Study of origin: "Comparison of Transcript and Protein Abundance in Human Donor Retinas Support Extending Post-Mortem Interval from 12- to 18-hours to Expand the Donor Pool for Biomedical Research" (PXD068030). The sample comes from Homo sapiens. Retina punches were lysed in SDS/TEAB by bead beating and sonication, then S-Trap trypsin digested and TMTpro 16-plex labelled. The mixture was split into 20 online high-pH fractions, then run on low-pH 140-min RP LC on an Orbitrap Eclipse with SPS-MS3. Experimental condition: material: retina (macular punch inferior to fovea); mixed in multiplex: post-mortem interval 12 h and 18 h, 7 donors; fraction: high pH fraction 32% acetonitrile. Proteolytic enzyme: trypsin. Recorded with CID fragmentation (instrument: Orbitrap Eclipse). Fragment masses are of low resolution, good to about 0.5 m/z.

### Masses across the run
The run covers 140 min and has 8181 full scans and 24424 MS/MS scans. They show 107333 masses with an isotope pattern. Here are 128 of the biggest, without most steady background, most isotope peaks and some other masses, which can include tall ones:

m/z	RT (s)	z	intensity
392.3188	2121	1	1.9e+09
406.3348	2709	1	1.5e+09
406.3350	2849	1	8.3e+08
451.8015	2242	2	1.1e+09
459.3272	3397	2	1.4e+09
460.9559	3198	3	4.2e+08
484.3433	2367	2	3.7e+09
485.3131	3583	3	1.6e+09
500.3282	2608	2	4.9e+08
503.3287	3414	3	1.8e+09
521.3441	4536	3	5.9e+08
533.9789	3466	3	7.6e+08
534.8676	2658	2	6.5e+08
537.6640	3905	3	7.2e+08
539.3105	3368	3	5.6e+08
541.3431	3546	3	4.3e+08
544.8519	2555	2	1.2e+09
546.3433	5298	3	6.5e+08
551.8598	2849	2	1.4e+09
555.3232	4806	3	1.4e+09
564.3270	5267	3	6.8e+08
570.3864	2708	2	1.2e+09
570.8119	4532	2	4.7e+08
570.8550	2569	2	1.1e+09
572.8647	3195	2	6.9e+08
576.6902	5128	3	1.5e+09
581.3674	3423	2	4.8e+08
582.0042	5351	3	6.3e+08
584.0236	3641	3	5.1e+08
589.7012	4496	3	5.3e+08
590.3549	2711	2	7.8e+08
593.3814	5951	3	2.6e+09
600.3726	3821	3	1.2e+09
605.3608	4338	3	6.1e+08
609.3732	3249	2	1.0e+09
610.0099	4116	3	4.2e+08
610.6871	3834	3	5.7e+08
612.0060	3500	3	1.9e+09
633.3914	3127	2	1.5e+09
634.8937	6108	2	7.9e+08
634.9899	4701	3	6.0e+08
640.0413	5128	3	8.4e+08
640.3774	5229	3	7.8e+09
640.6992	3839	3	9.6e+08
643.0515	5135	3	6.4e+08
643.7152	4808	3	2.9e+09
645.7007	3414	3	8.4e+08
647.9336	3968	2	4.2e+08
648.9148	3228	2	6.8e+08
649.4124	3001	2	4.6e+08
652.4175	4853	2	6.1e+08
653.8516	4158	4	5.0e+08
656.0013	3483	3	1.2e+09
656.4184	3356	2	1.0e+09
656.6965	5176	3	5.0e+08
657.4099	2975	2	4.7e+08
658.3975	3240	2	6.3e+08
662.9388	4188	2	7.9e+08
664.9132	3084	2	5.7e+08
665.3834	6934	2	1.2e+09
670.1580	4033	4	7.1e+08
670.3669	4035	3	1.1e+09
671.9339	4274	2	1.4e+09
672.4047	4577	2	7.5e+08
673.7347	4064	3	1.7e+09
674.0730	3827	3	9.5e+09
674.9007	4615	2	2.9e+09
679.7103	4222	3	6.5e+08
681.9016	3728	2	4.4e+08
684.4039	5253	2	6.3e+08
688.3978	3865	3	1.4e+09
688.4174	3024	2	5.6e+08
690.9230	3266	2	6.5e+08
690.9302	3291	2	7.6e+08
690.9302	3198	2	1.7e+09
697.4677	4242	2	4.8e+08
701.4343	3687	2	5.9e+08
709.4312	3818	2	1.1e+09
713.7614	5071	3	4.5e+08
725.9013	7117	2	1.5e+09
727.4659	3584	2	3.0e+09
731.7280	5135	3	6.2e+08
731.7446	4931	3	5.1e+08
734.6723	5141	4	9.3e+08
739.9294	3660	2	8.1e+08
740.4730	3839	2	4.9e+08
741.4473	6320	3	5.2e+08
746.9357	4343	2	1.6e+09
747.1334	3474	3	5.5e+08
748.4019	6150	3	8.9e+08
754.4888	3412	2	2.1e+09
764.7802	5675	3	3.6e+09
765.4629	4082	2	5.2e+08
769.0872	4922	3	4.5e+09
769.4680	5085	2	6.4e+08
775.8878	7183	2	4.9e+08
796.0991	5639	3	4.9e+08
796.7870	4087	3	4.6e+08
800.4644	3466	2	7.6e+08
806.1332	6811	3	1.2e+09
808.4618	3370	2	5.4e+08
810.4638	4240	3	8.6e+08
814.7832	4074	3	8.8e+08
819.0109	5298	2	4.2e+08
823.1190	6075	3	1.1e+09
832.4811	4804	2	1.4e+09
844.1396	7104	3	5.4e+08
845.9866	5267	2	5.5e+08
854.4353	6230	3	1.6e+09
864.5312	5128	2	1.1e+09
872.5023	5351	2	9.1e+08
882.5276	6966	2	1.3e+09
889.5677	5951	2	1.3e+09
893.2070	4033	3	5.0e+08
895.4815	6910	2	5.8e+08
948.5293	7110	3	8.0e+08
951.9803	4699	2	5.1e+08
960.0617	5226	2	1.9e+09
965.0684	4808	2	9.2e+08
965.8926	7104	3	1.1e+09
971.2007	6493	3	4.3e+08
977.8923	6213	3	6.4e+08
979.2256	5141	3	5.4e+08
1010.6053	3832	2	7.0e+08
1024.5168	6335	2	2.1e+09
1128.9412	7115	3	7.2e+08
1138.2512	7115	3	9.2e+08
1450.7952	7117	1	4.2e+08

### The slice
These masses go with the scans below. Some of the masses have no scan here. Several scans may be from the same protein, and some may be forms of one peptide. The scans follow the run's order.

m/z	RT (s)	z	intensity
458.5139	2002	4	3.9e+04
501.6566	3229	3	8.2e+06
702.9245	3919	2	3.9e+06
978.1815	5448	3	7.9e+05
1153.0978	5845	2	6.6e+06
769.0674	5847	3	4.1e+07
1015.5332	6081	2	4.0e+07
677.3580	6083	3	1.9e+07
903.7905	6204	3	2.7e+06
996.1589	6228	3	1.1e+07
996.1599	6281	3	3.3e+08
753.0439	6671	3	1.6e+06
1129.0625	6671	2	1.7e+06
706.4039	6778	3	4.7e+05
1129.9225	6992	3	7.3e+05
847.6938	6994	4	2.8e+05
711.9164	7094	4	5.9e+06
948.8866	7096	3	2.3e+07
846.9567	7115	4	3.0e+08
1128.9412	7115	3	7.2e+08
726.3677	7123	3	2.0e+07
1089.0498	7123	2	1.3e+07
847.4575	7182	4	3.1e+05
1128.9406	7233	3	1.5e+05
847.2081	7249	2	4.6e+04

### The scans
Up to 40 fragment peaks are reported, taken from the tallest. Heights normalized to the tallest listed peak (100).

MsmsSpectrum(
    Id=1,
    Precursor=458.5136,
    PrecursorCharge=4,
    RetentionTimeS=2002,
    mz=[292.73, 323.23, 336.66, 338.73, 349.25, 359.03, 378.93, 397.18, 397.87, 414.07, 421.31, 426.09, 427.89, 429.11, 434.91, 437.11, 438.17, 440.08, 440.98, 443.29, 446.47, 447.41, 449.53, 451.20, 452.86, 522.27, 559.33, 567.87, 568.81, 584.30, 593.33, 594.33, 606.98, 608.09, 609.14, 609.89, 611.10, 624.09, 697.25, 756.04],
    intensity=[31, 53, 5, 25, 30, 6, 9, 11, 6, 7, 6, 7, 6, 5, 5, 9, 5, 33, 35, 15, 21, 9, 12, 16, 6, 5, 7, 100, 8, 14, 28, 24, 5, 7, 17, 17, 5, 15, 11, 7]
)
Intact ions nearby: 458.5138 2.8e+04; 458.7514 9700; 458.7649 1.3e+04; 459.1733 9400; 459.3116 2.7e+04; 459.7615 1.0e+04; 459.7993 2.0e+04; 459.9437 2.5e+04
Call: (+304.21)-AAHIPEN(+0.98)AK(+304.21)DR
How sure: 0.95
Protein: Retinol-binding protein 3 (RBP3, P10745)
Peak assignments: 567.87: y7++, 292.73: b3++, 349.25: b4++, 584.30: b3, 697.25: b4, 378.93: y7+++

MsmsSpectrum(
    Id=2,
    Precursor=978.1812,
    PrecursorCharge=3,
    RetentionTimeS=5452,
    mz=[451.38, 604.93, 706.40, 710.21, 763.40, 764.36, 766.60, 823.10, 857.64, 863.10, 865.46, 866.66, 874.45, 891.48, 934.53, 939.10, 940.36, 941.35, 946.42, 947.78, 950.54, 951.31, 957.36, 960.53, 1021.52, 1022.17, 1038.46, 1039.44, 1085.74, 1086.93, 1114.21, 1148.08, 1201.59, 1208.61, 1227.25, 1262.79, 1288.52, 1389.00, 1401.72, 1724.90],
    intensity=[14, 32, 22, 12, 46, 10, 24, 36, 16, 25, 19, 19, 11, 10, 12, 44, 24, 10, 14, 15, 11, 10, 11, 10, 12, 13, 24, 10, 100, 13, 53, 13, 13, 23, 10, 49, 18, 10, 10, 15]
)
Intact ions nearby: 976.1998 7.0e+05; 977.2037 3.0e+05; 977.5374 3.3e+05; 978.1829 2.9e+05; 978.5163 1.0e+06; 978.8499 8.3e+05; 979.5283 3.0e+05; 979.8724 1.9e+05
Call: (+304.21)-HNPGGPSSAVPLLLSYFQGPEAGPVH
How sure: 0.99
Protein: Retinol-binding protein 3 (RBP3, P10745)
Peak assignments: 1085.74: b18++, 1114.21: b19++, 1262.79: b22++, 763.40: y8, 939.10: b16-H2O++ or y18-H2O++, 823.10: b14++, 604.93: b10++, 863.10: y16++, 766.60: b13++, 1038.46: y10, 1208.61: b10, 706.40: y7, 1288.52: y12, 857.64: b15-H2O++, 1724.90: y16, 947.78: y18++ or b16++, 1201.59: y11, 710.21: b12++ or b4, 934.53: b7-NH3, 1021.52: b17++ or b8-NH3, 874.45: y9-NH3, 1039.44: y10 isotope, 764.36: y8 isotope, 1227.25: b21++, 1401.72: y13 or b12-NH3, 891.48: y9

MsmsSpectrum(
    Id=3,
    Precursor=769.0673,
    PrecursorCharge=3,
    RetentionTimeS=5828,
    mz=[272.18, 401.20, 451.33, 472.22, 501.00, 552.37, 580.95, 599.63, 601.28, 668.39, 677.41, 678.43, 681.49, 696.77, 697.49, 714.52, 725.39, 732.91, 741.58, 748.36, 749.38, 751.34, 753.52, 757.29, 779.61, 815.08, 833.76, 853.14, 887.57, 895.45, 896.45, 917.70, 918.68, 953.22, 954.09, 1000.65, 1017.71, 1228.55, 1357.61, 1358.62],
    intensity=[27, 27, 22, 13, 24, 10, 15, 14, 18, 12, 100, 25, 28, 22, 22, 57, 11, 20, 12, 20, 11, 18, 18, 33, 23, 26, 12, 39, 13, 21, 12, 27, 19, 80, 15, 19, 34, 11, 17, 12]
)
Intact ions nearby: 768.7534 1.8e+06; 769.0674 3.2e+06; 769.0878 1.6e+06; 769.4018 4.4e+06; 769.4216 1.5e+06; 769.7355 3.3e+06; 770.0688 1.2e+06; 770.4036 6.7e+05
Call: (+304.21)-STAIPLLC(+57.02)SYFFEAEPR
How sure: 0.99
Protein: Retinol-binding protein 3 (RBP3, P10745)
Peak assignments: 677.41: b4, 953.22: b14++, 853.14: b12++, 1017.71: b15++, 917.70: b13++, 272.18: y2, 401.20: y3, 815.08: y13++, 678.43: b4 isotope, 501.00: b7++, 779.61: b11++, 895.45: y7, 748.36: y6, 1000.65: b7, 601.28: y5, 580.95: b8++, 887.57: b6, 472.22: y4, 896.45: y7 isotope, 749.38: y6 isotope

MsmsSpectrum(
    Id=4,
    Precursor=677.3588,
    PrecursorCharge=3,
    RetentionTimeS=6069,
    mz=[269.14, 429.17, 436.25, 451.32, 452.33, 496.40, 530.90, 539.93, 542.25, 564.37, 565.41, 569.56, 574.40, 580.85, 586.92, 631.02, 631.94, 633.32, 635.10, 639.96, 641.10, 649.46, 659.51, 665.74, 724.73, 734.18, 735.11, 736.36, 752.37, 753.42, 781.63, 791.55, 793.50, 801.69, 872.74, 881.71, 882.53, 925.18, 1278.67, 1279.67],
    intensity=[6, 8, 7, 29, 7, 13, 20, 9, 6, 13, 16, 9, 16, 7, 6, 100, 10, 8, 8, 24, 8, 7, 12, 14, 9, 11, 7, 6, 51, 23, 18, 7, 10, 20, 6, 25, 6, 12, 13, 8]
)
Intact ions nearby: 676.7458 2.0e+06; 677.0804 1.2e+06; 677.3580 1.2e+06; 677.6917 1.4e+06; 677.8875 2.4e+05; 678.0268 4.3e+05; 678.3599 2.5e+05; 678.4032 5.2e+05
Call: (+304.21)-FNIGGPTSSIPILC(+57.02)SY
How sure: 0.90
Protein: Retinol-binding protein 3 (RBP3, P10745)
Peak assignments: 631.02: b10-H2O++, 752.37: y6, 881.71: b14++, 639.96: b10++, 753.42: y6 isotope, 530.90: b8-H2O++, 801.69: b13++, 574.40: b9-H2O++, 1278.67: b10, 496.40: b7++, 925.18: b15++, 793.50: b5, 539.93: b8++, 1279.67: b10 isotope, 429.17: y3, 269.14: y2, 542.25: y4, 736.36: b4

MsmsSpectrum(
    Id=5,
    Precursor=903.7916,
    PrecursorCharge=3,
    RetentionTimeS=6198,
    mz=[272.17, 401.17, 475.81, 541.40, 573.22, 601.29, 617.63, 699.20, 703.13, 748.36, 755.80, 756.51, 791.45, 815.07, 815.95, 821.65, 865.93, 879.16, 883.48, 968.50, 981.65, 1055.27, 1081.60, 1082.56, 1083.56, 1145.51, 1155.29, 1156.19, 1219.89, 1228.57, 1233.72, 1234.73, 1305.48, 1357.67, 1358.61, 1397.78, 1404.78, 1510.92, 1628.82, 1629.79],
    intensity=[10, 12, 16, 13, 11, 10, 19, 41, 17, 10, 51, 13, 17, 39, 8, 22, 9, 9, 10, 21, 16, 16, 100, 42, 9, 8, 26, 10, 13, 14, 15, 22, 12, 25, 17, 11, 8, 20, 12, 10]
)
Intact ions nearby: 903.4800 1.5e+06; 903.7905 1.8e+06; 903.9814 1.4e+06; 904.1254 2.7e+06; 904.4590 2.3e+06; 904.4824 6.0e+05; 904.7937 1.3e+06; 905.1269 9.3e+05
Compared with scan 3, this peptide measures about 404.17 Da heavier. Shared peaks include scan 3's y2, y3, y5, y6 and y13++. Moved by the same mass, divided by the ion's charge: that scan's b4 to 1081.60 (b8 here), b7 to 1404.78 (b11 here), b7++ to 703.13 (b11++ here), b11++ to 981.65 (b15++ here), b12++ to 1055.27 (b16++ here).
Call: (+304.21)-PGSYSTAIPLLC(+57.02)SYFFEAEPR
How sure: 0.90
Protein: Retinol-binding protein 3 (RBP3, P10745)
Peak assignments: 1081.60: b8, 815.07: y13++, 1155.29: b18++, 968.50: b7, 703.13: b11++, 1055.27: b16++, 981.65: b15++, 1219.89: b19++, 541.40: b8++, 401.17: y3, 1305.48: y10, 1628.82: y13, 573.22: y9++, 748.36: y6, 601.29: y5, 272.17: y2, 1629.79: y13 isotope, 1404.78: b11, 1145.51: y9

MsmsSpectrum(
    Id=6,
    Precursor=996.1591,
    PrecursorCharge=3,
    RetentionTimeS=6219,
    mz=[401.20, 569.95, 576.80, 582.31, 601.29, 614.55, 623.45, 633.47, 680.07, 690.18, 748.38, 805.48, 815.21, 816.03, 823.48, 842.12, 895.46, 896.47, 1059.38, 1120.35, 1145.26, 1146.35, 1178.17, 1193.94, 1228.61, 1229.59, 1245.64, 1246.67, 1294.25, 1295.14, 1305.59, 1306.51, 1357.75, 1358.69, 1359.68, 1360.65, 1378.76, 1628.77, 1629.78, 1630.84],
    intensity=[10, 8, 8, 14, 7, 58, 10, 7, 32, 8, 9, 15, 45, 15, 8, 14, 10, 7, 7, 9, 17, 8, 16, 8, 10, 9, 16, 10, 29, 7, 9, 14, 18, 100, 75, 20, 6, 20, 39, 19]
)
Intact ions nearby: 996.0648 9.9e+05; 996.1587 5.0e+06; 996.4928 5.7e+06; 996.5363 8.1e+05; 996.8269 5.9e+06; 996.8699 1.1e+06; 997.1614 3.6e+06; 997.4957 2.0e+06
Compared with scan 5, this peptide measures about 277.10 Da heavier. Recurring here: scan 5's y3, y5, y6, y10, y13 and y13++. Shifted by that mass, divided by the ion's charge: that scan's b7 to 1245.64 (b9 here), b8 to 1358.69 (b10 here), b8++ to 680.07 (b10++ here), b15++ to 1120.35 (b17++ here).
Call: (+304.21)-YNPGSYSTAIPLLC(+57.02)SYFFEAEPR
How sure: 0.90
Protein: Retinol-binding protein 3 (RBP3, P10745)
Peak assignments: 1358.69: b10, 1359.68: b10 isotope, 815.21: y13++, 680.07: b10++, 1628.77: y13, 1245.64: b9, 805.48: b5-H2O, 582.31: b2, 1228.61: b9-NH3, 623.45: b9++, 895.46: y7, 401.20: y3, 1246.67: b9 isotope, 1229.59: b9-NH3 isotope, 1120.35: b17++, 748.38: y6, 1305.59: y10, 1193.94: b18++ or y21-H2O++, 823.48: b5, 896.47: y7 isotope, 601.29: y5

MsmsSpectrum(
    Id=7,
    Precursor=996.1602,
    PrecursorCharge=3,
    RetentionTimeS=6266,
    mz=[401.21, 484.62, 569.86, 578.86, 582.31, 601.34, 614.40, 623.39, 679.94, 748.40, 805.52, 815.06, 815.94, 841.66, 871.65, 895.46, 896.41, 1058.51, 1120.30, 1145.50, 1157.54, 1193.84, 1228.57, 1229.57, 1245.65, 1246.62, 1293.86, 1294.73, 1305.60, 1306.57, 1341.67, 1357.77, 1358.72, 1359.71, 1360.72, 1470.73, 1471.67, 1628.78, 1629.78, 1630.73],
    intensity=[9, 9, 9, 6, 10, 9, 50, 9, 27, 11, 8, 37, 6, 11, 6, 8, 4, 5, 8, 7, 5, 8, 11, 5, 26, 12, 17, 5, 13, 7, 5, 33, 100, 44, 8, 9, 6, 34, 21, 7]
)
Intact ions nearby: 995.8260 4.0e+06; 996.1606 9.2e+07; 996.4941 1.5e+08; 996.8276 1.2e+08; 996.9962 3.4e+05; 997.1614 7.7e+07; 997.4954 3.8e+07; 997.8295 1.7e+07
Same precursor as scan 6. Shared peaks include that scan's b17++, y3, y5, y6, y7, y10, y13 and y13++.
Call: (+304.21)-YNPGSYSTAIPLLC(+57.02)SYFFEAEPR
How sure: 0.90
Protein: Retinol-binding protein 3 (RBP3, P10745)
Peak assignments: 1358.72: b10, 1359.71: b10 isotope, 815.06: y13++, 1628.78: y13, 679.94: b10++, 1245.65: b9, 1629.78: y13 isotope, 1293.86: b20++, 1305.60: y10, 1246.62: b9 isotope, 841.66: b13++, 748.40: y6, 1228.57: b9-NH3, 582.31: b2, 623.39: b9++, 601.34: y5, 401.21: y3, 895.46: y7, 805.52: b5-H2O, 1193.84: b18++, 1120.30: b17++, 1306.57: y10 isotope, 1145.50: y9, 871.65: y14++, 1341.67: b10-NH3, 1229.57: b9-NH3 isotope, 1157.54: b8-NH3, 1058.51: y8, 896.41: y7 isotope

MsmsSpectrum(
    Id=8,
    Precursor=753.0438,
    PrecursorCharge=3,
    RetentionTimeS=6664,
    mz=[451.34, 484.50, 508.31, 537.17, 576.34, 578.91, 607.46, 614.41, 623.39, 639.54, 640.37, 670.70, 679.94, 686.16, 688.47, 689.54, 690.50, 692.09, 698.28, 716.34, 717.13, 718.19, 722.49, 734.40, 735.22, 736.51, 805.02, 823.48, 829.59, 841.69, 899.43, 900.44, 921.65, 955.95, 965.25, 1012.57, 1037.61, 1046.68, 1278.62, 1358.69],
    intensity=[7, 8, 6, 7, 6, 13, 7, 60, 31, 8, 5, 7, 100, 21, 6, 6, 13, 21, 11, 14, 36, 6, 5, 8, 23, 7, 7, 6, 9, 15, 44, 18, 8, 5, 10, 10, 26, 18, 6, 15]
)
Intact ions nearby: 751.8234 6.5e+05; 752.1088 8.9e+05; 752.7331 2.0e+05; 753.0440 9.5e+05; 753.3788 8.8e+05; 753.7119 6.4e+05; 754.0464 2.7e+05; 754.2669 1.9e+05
Against scan 6, the neutral mass is about 729.35 Da lighter. The peaks in common include scan 6's b5, b9++, b10 and b10++. Moved by the same mass: scan 6's y10 to 576.34 (y4 here), y13 to 899.43 (y7 here).
Call: (+304.21)-YNPGSYSTAIPLLC(+57.02)SYF
How sure: 0.90
Protein: Retinol-binding protein 3 (RBP3, P10745)
Peak assignments: 679.94: b10++, 614.41: b9-H2O++, 899.43: y7, 623.39: b9++, 1037.61: b16-H2O++, 1046.68: b16++, 900.44: y7 isotope, 841.69: b13++, 1358.69: b10, 578.91: b8-H2O++, 965.25: b15++, 1012.57: y8, 921.65: b14++, 736.51: b4, 689.54: y5, 823.48: b5, 576.34: y4, 955.95: b15-H2O++

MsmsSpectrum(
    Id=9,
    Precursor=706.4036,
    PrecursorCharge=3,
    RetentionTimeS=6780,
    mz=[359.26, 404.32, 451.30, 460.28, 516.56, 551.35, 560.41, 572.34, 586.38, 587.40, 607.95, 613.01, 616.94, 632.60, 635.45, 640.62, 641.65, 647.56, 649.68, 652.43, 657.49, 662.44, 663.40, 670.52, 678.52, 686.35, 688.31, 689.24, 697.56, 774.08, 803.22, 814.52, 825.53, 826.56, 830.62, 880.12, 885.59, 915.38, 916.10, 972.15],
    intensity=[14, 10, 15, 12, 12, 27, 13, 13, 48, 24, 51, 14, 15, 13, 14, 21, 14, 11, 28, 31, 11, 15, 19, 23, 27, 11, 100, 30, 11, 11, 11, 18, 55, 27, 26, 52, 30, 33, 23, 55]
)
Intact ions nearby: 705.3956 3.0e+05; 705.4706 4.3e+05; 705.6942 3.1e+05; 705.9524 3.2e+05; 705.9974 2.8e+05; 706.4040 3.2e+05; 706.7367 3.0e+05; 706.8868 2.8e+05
Call: (+304.21)-VPMSEALSIAQDIVALR
How sure: 0.90
Protein: Retinol-binding protein 3 (RBP3, P10745)
Peak assignments: 972.15: b16++, 880.12: b14++, 607.95: b9-H2O++, 915.38: b15++, 652.43: b10++, 885.59: y8, 551.35: b8-H2O++, 830.62: b13++, 814.52: y7, 616.94: b9++, 359.26: y3, 635.45: y12++, 560.41: b8++, 686.35: y6, 774.08: b12++, 404.32: b1

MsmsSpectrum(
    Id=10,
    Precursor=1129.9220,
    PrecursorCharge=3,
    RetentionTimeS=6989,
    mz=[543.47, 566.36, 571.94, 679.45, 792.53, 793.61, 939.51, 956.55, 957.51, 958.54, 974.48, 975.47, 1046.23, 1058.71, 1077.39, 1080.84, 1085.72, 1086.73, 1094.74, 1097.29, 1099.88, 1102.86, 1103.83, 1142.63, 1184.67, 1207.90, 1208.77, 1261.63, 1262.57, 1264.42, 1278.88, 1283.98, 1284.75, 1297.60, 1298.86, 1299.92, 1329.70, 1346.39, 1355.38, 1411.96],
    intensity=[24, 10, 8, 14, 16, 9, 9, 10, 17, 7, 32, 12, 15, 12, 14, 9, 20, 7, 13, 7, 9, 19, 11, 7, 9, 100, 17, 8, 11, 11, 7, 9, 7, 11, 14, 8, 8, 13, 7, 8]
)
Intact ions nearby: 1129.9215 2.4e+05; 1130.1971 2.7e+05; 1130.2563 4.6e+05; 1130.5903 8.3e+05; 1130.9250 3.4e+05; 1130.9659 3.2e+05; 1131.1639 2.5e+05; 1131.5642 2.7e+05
Call: FNIGGPTSSIPILC(+57.02)SYFFDEGPPVLLDK(+304.21)
How sure: 0.90
Protein: Retinol-binding protein 3 (RBP3, P10745)
Peak assignments: 1207.90: y18++, 974.48: b10, 543.47: y7++, 1085.72: y7, 1102.86: y16++, 792.53: y4, 1046.23: y15++, 679.45: y3, 1298.86: b24++ or y20-H2O++, 1346.39: b25-H2O++, 975.47: b10 isotope, 1297.60: b13, 1264.42: y19++, 566.36: y2, 956.55: b10-H2O, 1184.67: b12, 793.61: y4 isotope, 571.94: y8++, 1411.96: b26++, 1355.38: b25++, 1142.63: y8, 1086.73: y7 isotope

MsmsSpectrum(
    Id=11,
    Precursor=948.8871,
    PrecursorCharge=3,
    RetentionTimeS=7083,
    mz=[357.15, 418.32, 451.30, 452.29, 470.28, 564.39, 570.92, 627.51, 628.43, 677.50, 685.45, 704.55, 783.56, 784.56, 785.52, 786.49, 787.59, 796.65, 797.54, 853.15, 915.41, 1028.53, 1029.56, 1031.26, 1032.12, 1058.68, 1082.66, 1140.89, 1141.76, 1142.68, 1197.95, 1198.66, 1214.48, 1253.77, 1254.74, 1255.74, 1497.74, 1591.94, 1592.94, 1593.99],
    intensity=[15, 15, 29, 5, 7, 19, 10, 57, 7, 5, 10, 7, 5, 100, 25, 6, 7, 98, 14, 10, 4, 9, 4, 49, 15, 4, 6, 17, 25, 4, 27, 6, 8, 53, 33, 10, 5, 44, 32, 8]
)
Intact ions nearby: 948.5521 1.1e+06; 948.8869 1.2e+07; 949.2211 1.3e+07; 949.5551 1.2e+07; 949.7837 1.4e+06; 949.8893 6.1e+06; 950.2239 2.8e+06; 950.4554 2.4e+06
Call: (+304.21)-IPGIVPMQIPSPEVFEELIK(+304.21)
How sure: 0.99
Protein: Retinol-binding protein 3 (RBP3, P10745)
Peak assignments: 784.56: b5, 796.65: y11++, 627.51: b9++, 1253.77: b9, 1031.26: y15++, 1591.94: y11, 1254.74: b9 isotope, 1592.94: y11 isotope, 451.30: y1, 1197.95: b19++, 785.52: b5 isotope, 564.39: y2, 418.32: b1, 570.92: b8++, 853.15: y12++, 685.45: b4, 1214.48: y19++, 787.59: y11-H2O++, 704.55: y9++, 1082.66: y6, 452.29: y1 isotope, 677.50: y3

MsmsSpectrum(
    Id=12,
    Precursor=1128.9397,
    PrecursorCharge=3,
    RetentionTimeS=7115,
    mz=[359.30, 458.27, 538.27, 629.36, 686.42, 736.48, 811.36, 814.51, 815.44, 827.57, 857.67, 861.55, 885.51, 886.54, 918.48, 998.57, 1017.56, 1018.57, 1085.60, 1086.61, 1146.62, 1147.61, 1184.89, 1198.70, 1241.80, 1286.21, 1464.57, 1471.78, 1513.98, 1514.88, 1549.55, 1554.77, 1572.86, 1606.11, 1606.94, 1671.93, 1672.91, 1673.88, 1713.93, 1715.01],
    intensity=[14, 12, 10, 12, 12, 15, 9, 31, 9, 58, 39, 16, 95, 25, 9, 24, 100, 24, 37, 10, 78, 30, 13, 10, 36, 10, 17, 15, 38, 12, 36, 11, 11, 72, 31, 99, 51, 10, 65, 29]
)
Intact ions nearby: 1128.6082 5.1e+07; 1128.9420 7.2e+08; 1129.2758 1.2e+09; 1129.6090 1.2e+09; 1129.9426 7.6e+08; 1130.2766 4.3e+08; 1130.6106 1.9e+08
Relative to scan 9, this peptide measures about 1267.61 Da heavier. The peaks in common include that scan's y3, y6, y7 and y8. Moved by the same mass, divided by the ion's charge: scan 9's b1 to 1671.93 (b13 here), b10++ to 1286.21 (b22++ here), b13++ to 1464.57 (b25++ here), b14++ to 1513.98 (b26++ here), b15++ to 1549.55 (b27++ here).
Call: (+304.21)-AWDLAGVEPDITVPMSEALSIAQDIVALR
How sure: 0.99
Protein: Retinol-binding protein 3 (RBP3, P10745)
Peak assignments: 1017.56: b7, 1671.93: b13, 885.51: y8, 1146.62: b8, 1606.11: b28++, 1713.93: y16, 1672.91: b13 isotope, 857.67: y16++, 1513.98: b26++, 1085.60: y10, 1549.55: b27++, 1241.80: b21-H2O++, 814.51: y7, 1147.61: b8 isotope, 1715.01: y16 isotope, 886.54: y8 isotope, 998.57: y9, 1018.57: b7 isotope, 1464.57: b25++, 861.55: b5, 736.48: b11++, 1471.78: b11, 359.30: y3, 1184.89: y22++, 458.27: y4, 686.42: y6, 1572.86: b12, 1554.77: b12-H2O, 1286.21: b22++, 1086.61: y10 isotope, 1198.70: y11, 815.44: y7 isotope, 918.48: b6

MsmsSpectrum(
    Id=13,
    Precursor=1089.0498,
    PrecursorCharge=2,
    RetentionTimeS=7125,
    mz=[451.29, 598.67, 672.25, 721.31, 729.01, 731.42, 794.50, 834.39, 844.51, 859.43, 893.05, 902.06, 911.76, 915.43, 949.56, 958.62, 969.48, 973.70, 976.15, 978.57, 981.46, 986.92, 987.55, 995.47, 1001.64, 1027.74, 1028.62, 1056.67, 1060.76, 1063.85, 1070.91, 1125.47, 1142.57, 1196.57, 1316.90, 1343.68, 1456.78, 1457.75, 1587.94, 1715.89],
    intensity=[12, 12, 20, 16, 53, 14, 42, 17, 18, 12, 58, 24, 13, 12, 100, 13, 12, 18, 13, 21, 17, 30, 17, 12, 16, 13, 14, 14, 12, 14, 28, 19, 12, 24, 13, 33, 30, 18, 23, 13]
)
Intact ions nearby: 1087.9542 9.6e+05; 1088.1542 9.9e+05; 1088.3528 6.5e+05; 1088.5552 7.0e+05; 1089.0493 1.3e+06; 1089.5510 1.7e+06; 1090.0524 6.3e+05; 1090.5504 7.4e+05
Call: (+304.21)-TATAAEEFAFLMQSLGW
How sure: 0.99
Protein: Retinol-binding protein 3 (RBP3, P10745)
Peak assignments: 1343.68: b10, 1456.78: b11, 1196.57: b9, 1587.94: b12, 978.57: b7, 1125.47: b8, 981.46: y8, 834.39: y7, 721.31: y6, 1715.89: b13

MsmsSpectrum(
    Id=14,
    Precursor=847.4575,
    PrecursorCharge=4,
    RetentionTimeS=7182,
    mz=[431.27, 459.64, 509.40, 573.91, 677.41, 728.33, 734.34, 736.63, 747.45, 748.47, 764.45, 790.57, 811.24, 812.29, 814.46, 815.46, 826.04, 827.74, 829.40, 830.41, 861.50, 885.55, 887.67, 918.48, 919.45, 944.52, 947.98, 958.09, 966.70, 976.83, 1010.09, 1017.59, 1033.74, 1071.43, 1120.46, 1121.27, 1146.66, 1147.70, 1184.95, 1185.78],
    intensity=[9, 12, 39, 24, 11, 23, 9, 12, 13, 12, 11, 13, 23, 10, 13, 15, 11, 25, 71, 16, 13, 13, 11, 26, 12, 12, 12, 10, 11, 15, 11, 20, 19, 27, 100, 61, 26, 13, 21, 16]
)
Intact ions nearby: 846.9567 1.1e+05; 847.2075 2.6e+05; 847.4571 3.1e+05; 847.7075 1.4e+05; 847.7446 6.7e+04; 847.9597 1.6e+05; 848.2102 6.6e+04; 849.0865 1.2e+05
Call: (+304.21)-AWDLAGVEPDITVPMSEALSIAQDIVALR picked at isotope +2
How sure: 0.90
Protein: Retinol-binding protein 3 (RBP3, P10745)
Peak assignments: 1120.46: y21++, 509.40: b7++, 918.48: b6, 1146.66: b8, 1017.59: b7, 790.57: b4, 1147.70: b8 isotope, 885.55: y8, 814.46: y7, 861.50: b5, 919.45: b6 isotope, 677.41: b3

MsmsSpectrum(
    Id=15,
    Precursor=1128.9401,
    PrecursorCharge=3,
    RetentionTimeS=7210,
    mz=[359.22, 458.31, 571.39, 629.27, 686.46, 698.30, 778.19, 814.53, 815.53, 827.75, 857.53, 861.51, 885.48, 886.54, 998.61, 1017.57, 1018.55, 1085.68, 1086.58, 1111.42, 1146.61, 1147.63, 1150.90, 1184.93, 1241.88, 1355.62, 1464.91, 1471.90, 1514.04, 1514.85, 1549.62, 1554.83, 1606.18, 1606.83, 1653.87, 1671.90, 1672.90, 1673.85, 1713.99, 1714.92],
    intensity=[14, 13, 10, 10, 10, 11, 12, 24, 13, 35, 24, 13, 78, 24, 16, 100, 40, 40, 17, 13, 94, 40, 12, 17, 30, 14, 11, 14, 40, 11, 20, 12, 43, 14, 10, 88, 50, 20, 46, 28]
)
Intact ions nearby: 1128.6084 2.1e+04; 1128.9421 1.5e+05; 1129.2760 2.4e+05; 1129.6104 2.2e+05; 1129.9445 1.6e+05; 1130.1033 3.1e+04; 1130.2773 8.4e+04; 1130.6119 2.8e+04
Same precursor as scan 12, but 2 min later. The peaks in common include that scan's y6, y7, y8, y9, y10, y16, y16++ and y22++.
Call: (+304.21)-AWDLAGVEPDITVPMSEALSIAQDIVALR
How sure: 0.90
Protein: Retinol-binding protein 3 (RBP3, P10745)
Peak assignments: 1017.57: b7, 1146.61: b8, 1671.90: b13, 885.48: y8, 1672.90: b13 isotope, 1713.99: y16, 1606.18: b28++, 1514.04: b26++, 1085.68: y10, 1147.63: b8 isotope, 1018.55: b7 isotope, 1241.88: b21-H2O++, 1714.92: y16 isotope, 857.53: y16++, 886.54: y8 isotope, 814.53: y7, 1549.62: b27++, 1086.58: y10 isotope, 1184.93: y22++, 998.61: y9, 359.22: y3, 1471.90: b11, 815.53: y7 isotope, 458.31: y4, 861.51: b5, 1554.83: b12-H2O, 1150.90: b19++, 1653.87: b13-H2O, 571.39: y5, 686.46: y6

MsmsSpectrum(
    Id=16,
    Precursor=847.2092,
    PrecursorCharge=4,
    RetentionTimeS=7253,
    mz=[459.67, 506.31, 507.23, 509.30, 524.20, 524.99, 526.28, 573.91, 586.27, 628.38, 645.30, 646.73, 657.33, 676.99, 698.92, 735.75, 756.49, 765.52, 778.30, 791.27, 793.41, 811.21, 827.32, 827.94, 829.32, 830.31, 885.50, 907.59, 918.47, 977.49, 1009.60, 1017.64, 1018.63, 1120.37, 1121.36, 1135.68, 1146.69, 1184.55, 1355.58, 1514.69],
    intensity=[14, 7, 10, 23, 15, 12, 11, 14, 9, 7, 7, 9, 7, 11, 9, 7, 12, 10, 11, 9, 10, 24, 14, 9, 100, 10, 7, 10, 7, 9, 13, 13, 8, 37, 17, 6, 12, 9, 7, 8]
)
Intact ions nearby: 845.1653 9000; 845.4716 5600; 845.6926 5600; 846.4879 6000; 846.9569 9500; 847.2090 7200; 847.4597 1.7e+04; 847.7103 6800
Call: (+304.21)-AWDLAGVEPDITVPMSEALSIAQDIVALR picked at isotope +1
How sure: 0.60
Protein: Retinol-binding protein 3 (RBP3, P10745), if the peptide is right
Peak assignments: 1120.37: y21++, 509.30: b7++, 573.91: b8++, 1017.64: b7, 1146.69: b8, 1184.55: y22++, 1018.63: b7 isotope, 918.47: b6, 885.50: y8

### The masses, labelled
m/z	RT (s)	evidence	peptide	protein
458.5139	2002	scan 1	(+304.21)-AAHIPEN(+0.98)AK(+304.21)DR	RBP3
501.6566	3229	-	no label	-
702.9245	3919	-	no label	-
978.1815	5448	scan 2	(+304.21)-HNPGGPSSAVPLLLSYFQGPEAGPVH	RBP3
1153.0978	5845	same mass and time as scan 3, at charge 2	(+304.21)-STAIPLLC(+57.02)SYFFEAEPR	RBP3
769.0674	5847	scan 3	(+304.21)-STAIPLLC(+57.02)SYFFEAEPR	RBP3
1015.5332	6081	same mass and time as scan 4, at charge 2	(+304.21)-FNIGGPTSSIPILC(+57.02)SY	RBP3
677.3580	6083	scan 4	(+304.21)-FNIGGPTSSIPILC(+57.02)SY	RBP3
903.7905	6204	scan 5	(+304.21)-PGSYSTAIPLLC(+57.02)SYFFEAEPR	RBP3
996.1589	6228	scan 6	(+304.21)-YNPGSYSTAIPLLC(+57.02)SYFFEAEPR	RBP3
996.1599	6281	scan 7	(+304.21)-YNPGSYSTAIPLLC(+57.02)SYFFEAEPR	RBP3
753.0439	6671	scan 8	(+304.21)-YNPGSYSTAIPLLC(+57.02)SYF	RBP3
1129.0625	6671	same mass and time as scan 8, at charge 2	(+304.21)-YNPGSYSTAIPLLC(+57.02)SYF	RBP3
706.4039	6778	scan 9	(+304.21)-VPMSEALSIAQDIVALR	RBP3
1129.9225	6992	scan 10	FNIGGPTSSIPILC(+57.02)SYFFDEGPPVLLDK(+304.21)	RBP3
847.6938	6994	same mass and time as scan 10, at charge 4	FNIGGPTSSIPILC(+57.02)SYFFDEGPPVLLDK(+304.21)	RBP3
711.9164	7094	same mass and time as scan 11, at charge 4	(+304.21)-IPGIVPMQIPSPEVFEELIK(+304.21)	RBP3
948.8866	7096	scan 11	(+304.21)-IPGIVPMQIPSPEVFEELIK(+304.21)	RBP3
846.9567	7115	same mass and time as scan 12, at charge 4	(+304.21)-AWDLAGVEPDITVPMSEALSIAQDIVALR	RBP3
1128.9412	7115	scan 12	(+304.21)-AWDLAGVEPDITVPMSEALSIAQDIVALR	RBP3
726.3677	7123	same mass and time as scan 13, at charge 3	(+304.21)-TATAAEEFAFLMQSLGW	RBP3
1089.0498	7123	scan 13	(+304.21)-TATAAEEFAFLMQSLGW	RBP3
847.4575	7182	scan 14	(+304.21)-AWDLAGVEPDITVPMSEALSIAQDIVALR picked at isotope +2	RBP3
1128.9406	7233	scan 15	(+304.21)-AWDLAGVEPDITVPMSEALSIAQDIVALR	RBP3
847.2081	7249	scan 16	(+304.21)-AWDLAGVEPDITVPMSEALSIAQDIVALR picked at isotope +1 (uncertain)	RBP3, if the peptide is right

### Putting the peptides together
- Scans 1, 2, 3, 4, 5, 6, 7, 8, 9, 10, 11, 12, 13, 14 and 15: 12 peptides of Retinol-binding protein 3 (RBP3, P10745). These scans cover residues 480-505, 545-561, 784-806, 906-934, 1000-1030 and 1083-1110 of its 1247 residues. Scan 16 may belong here too.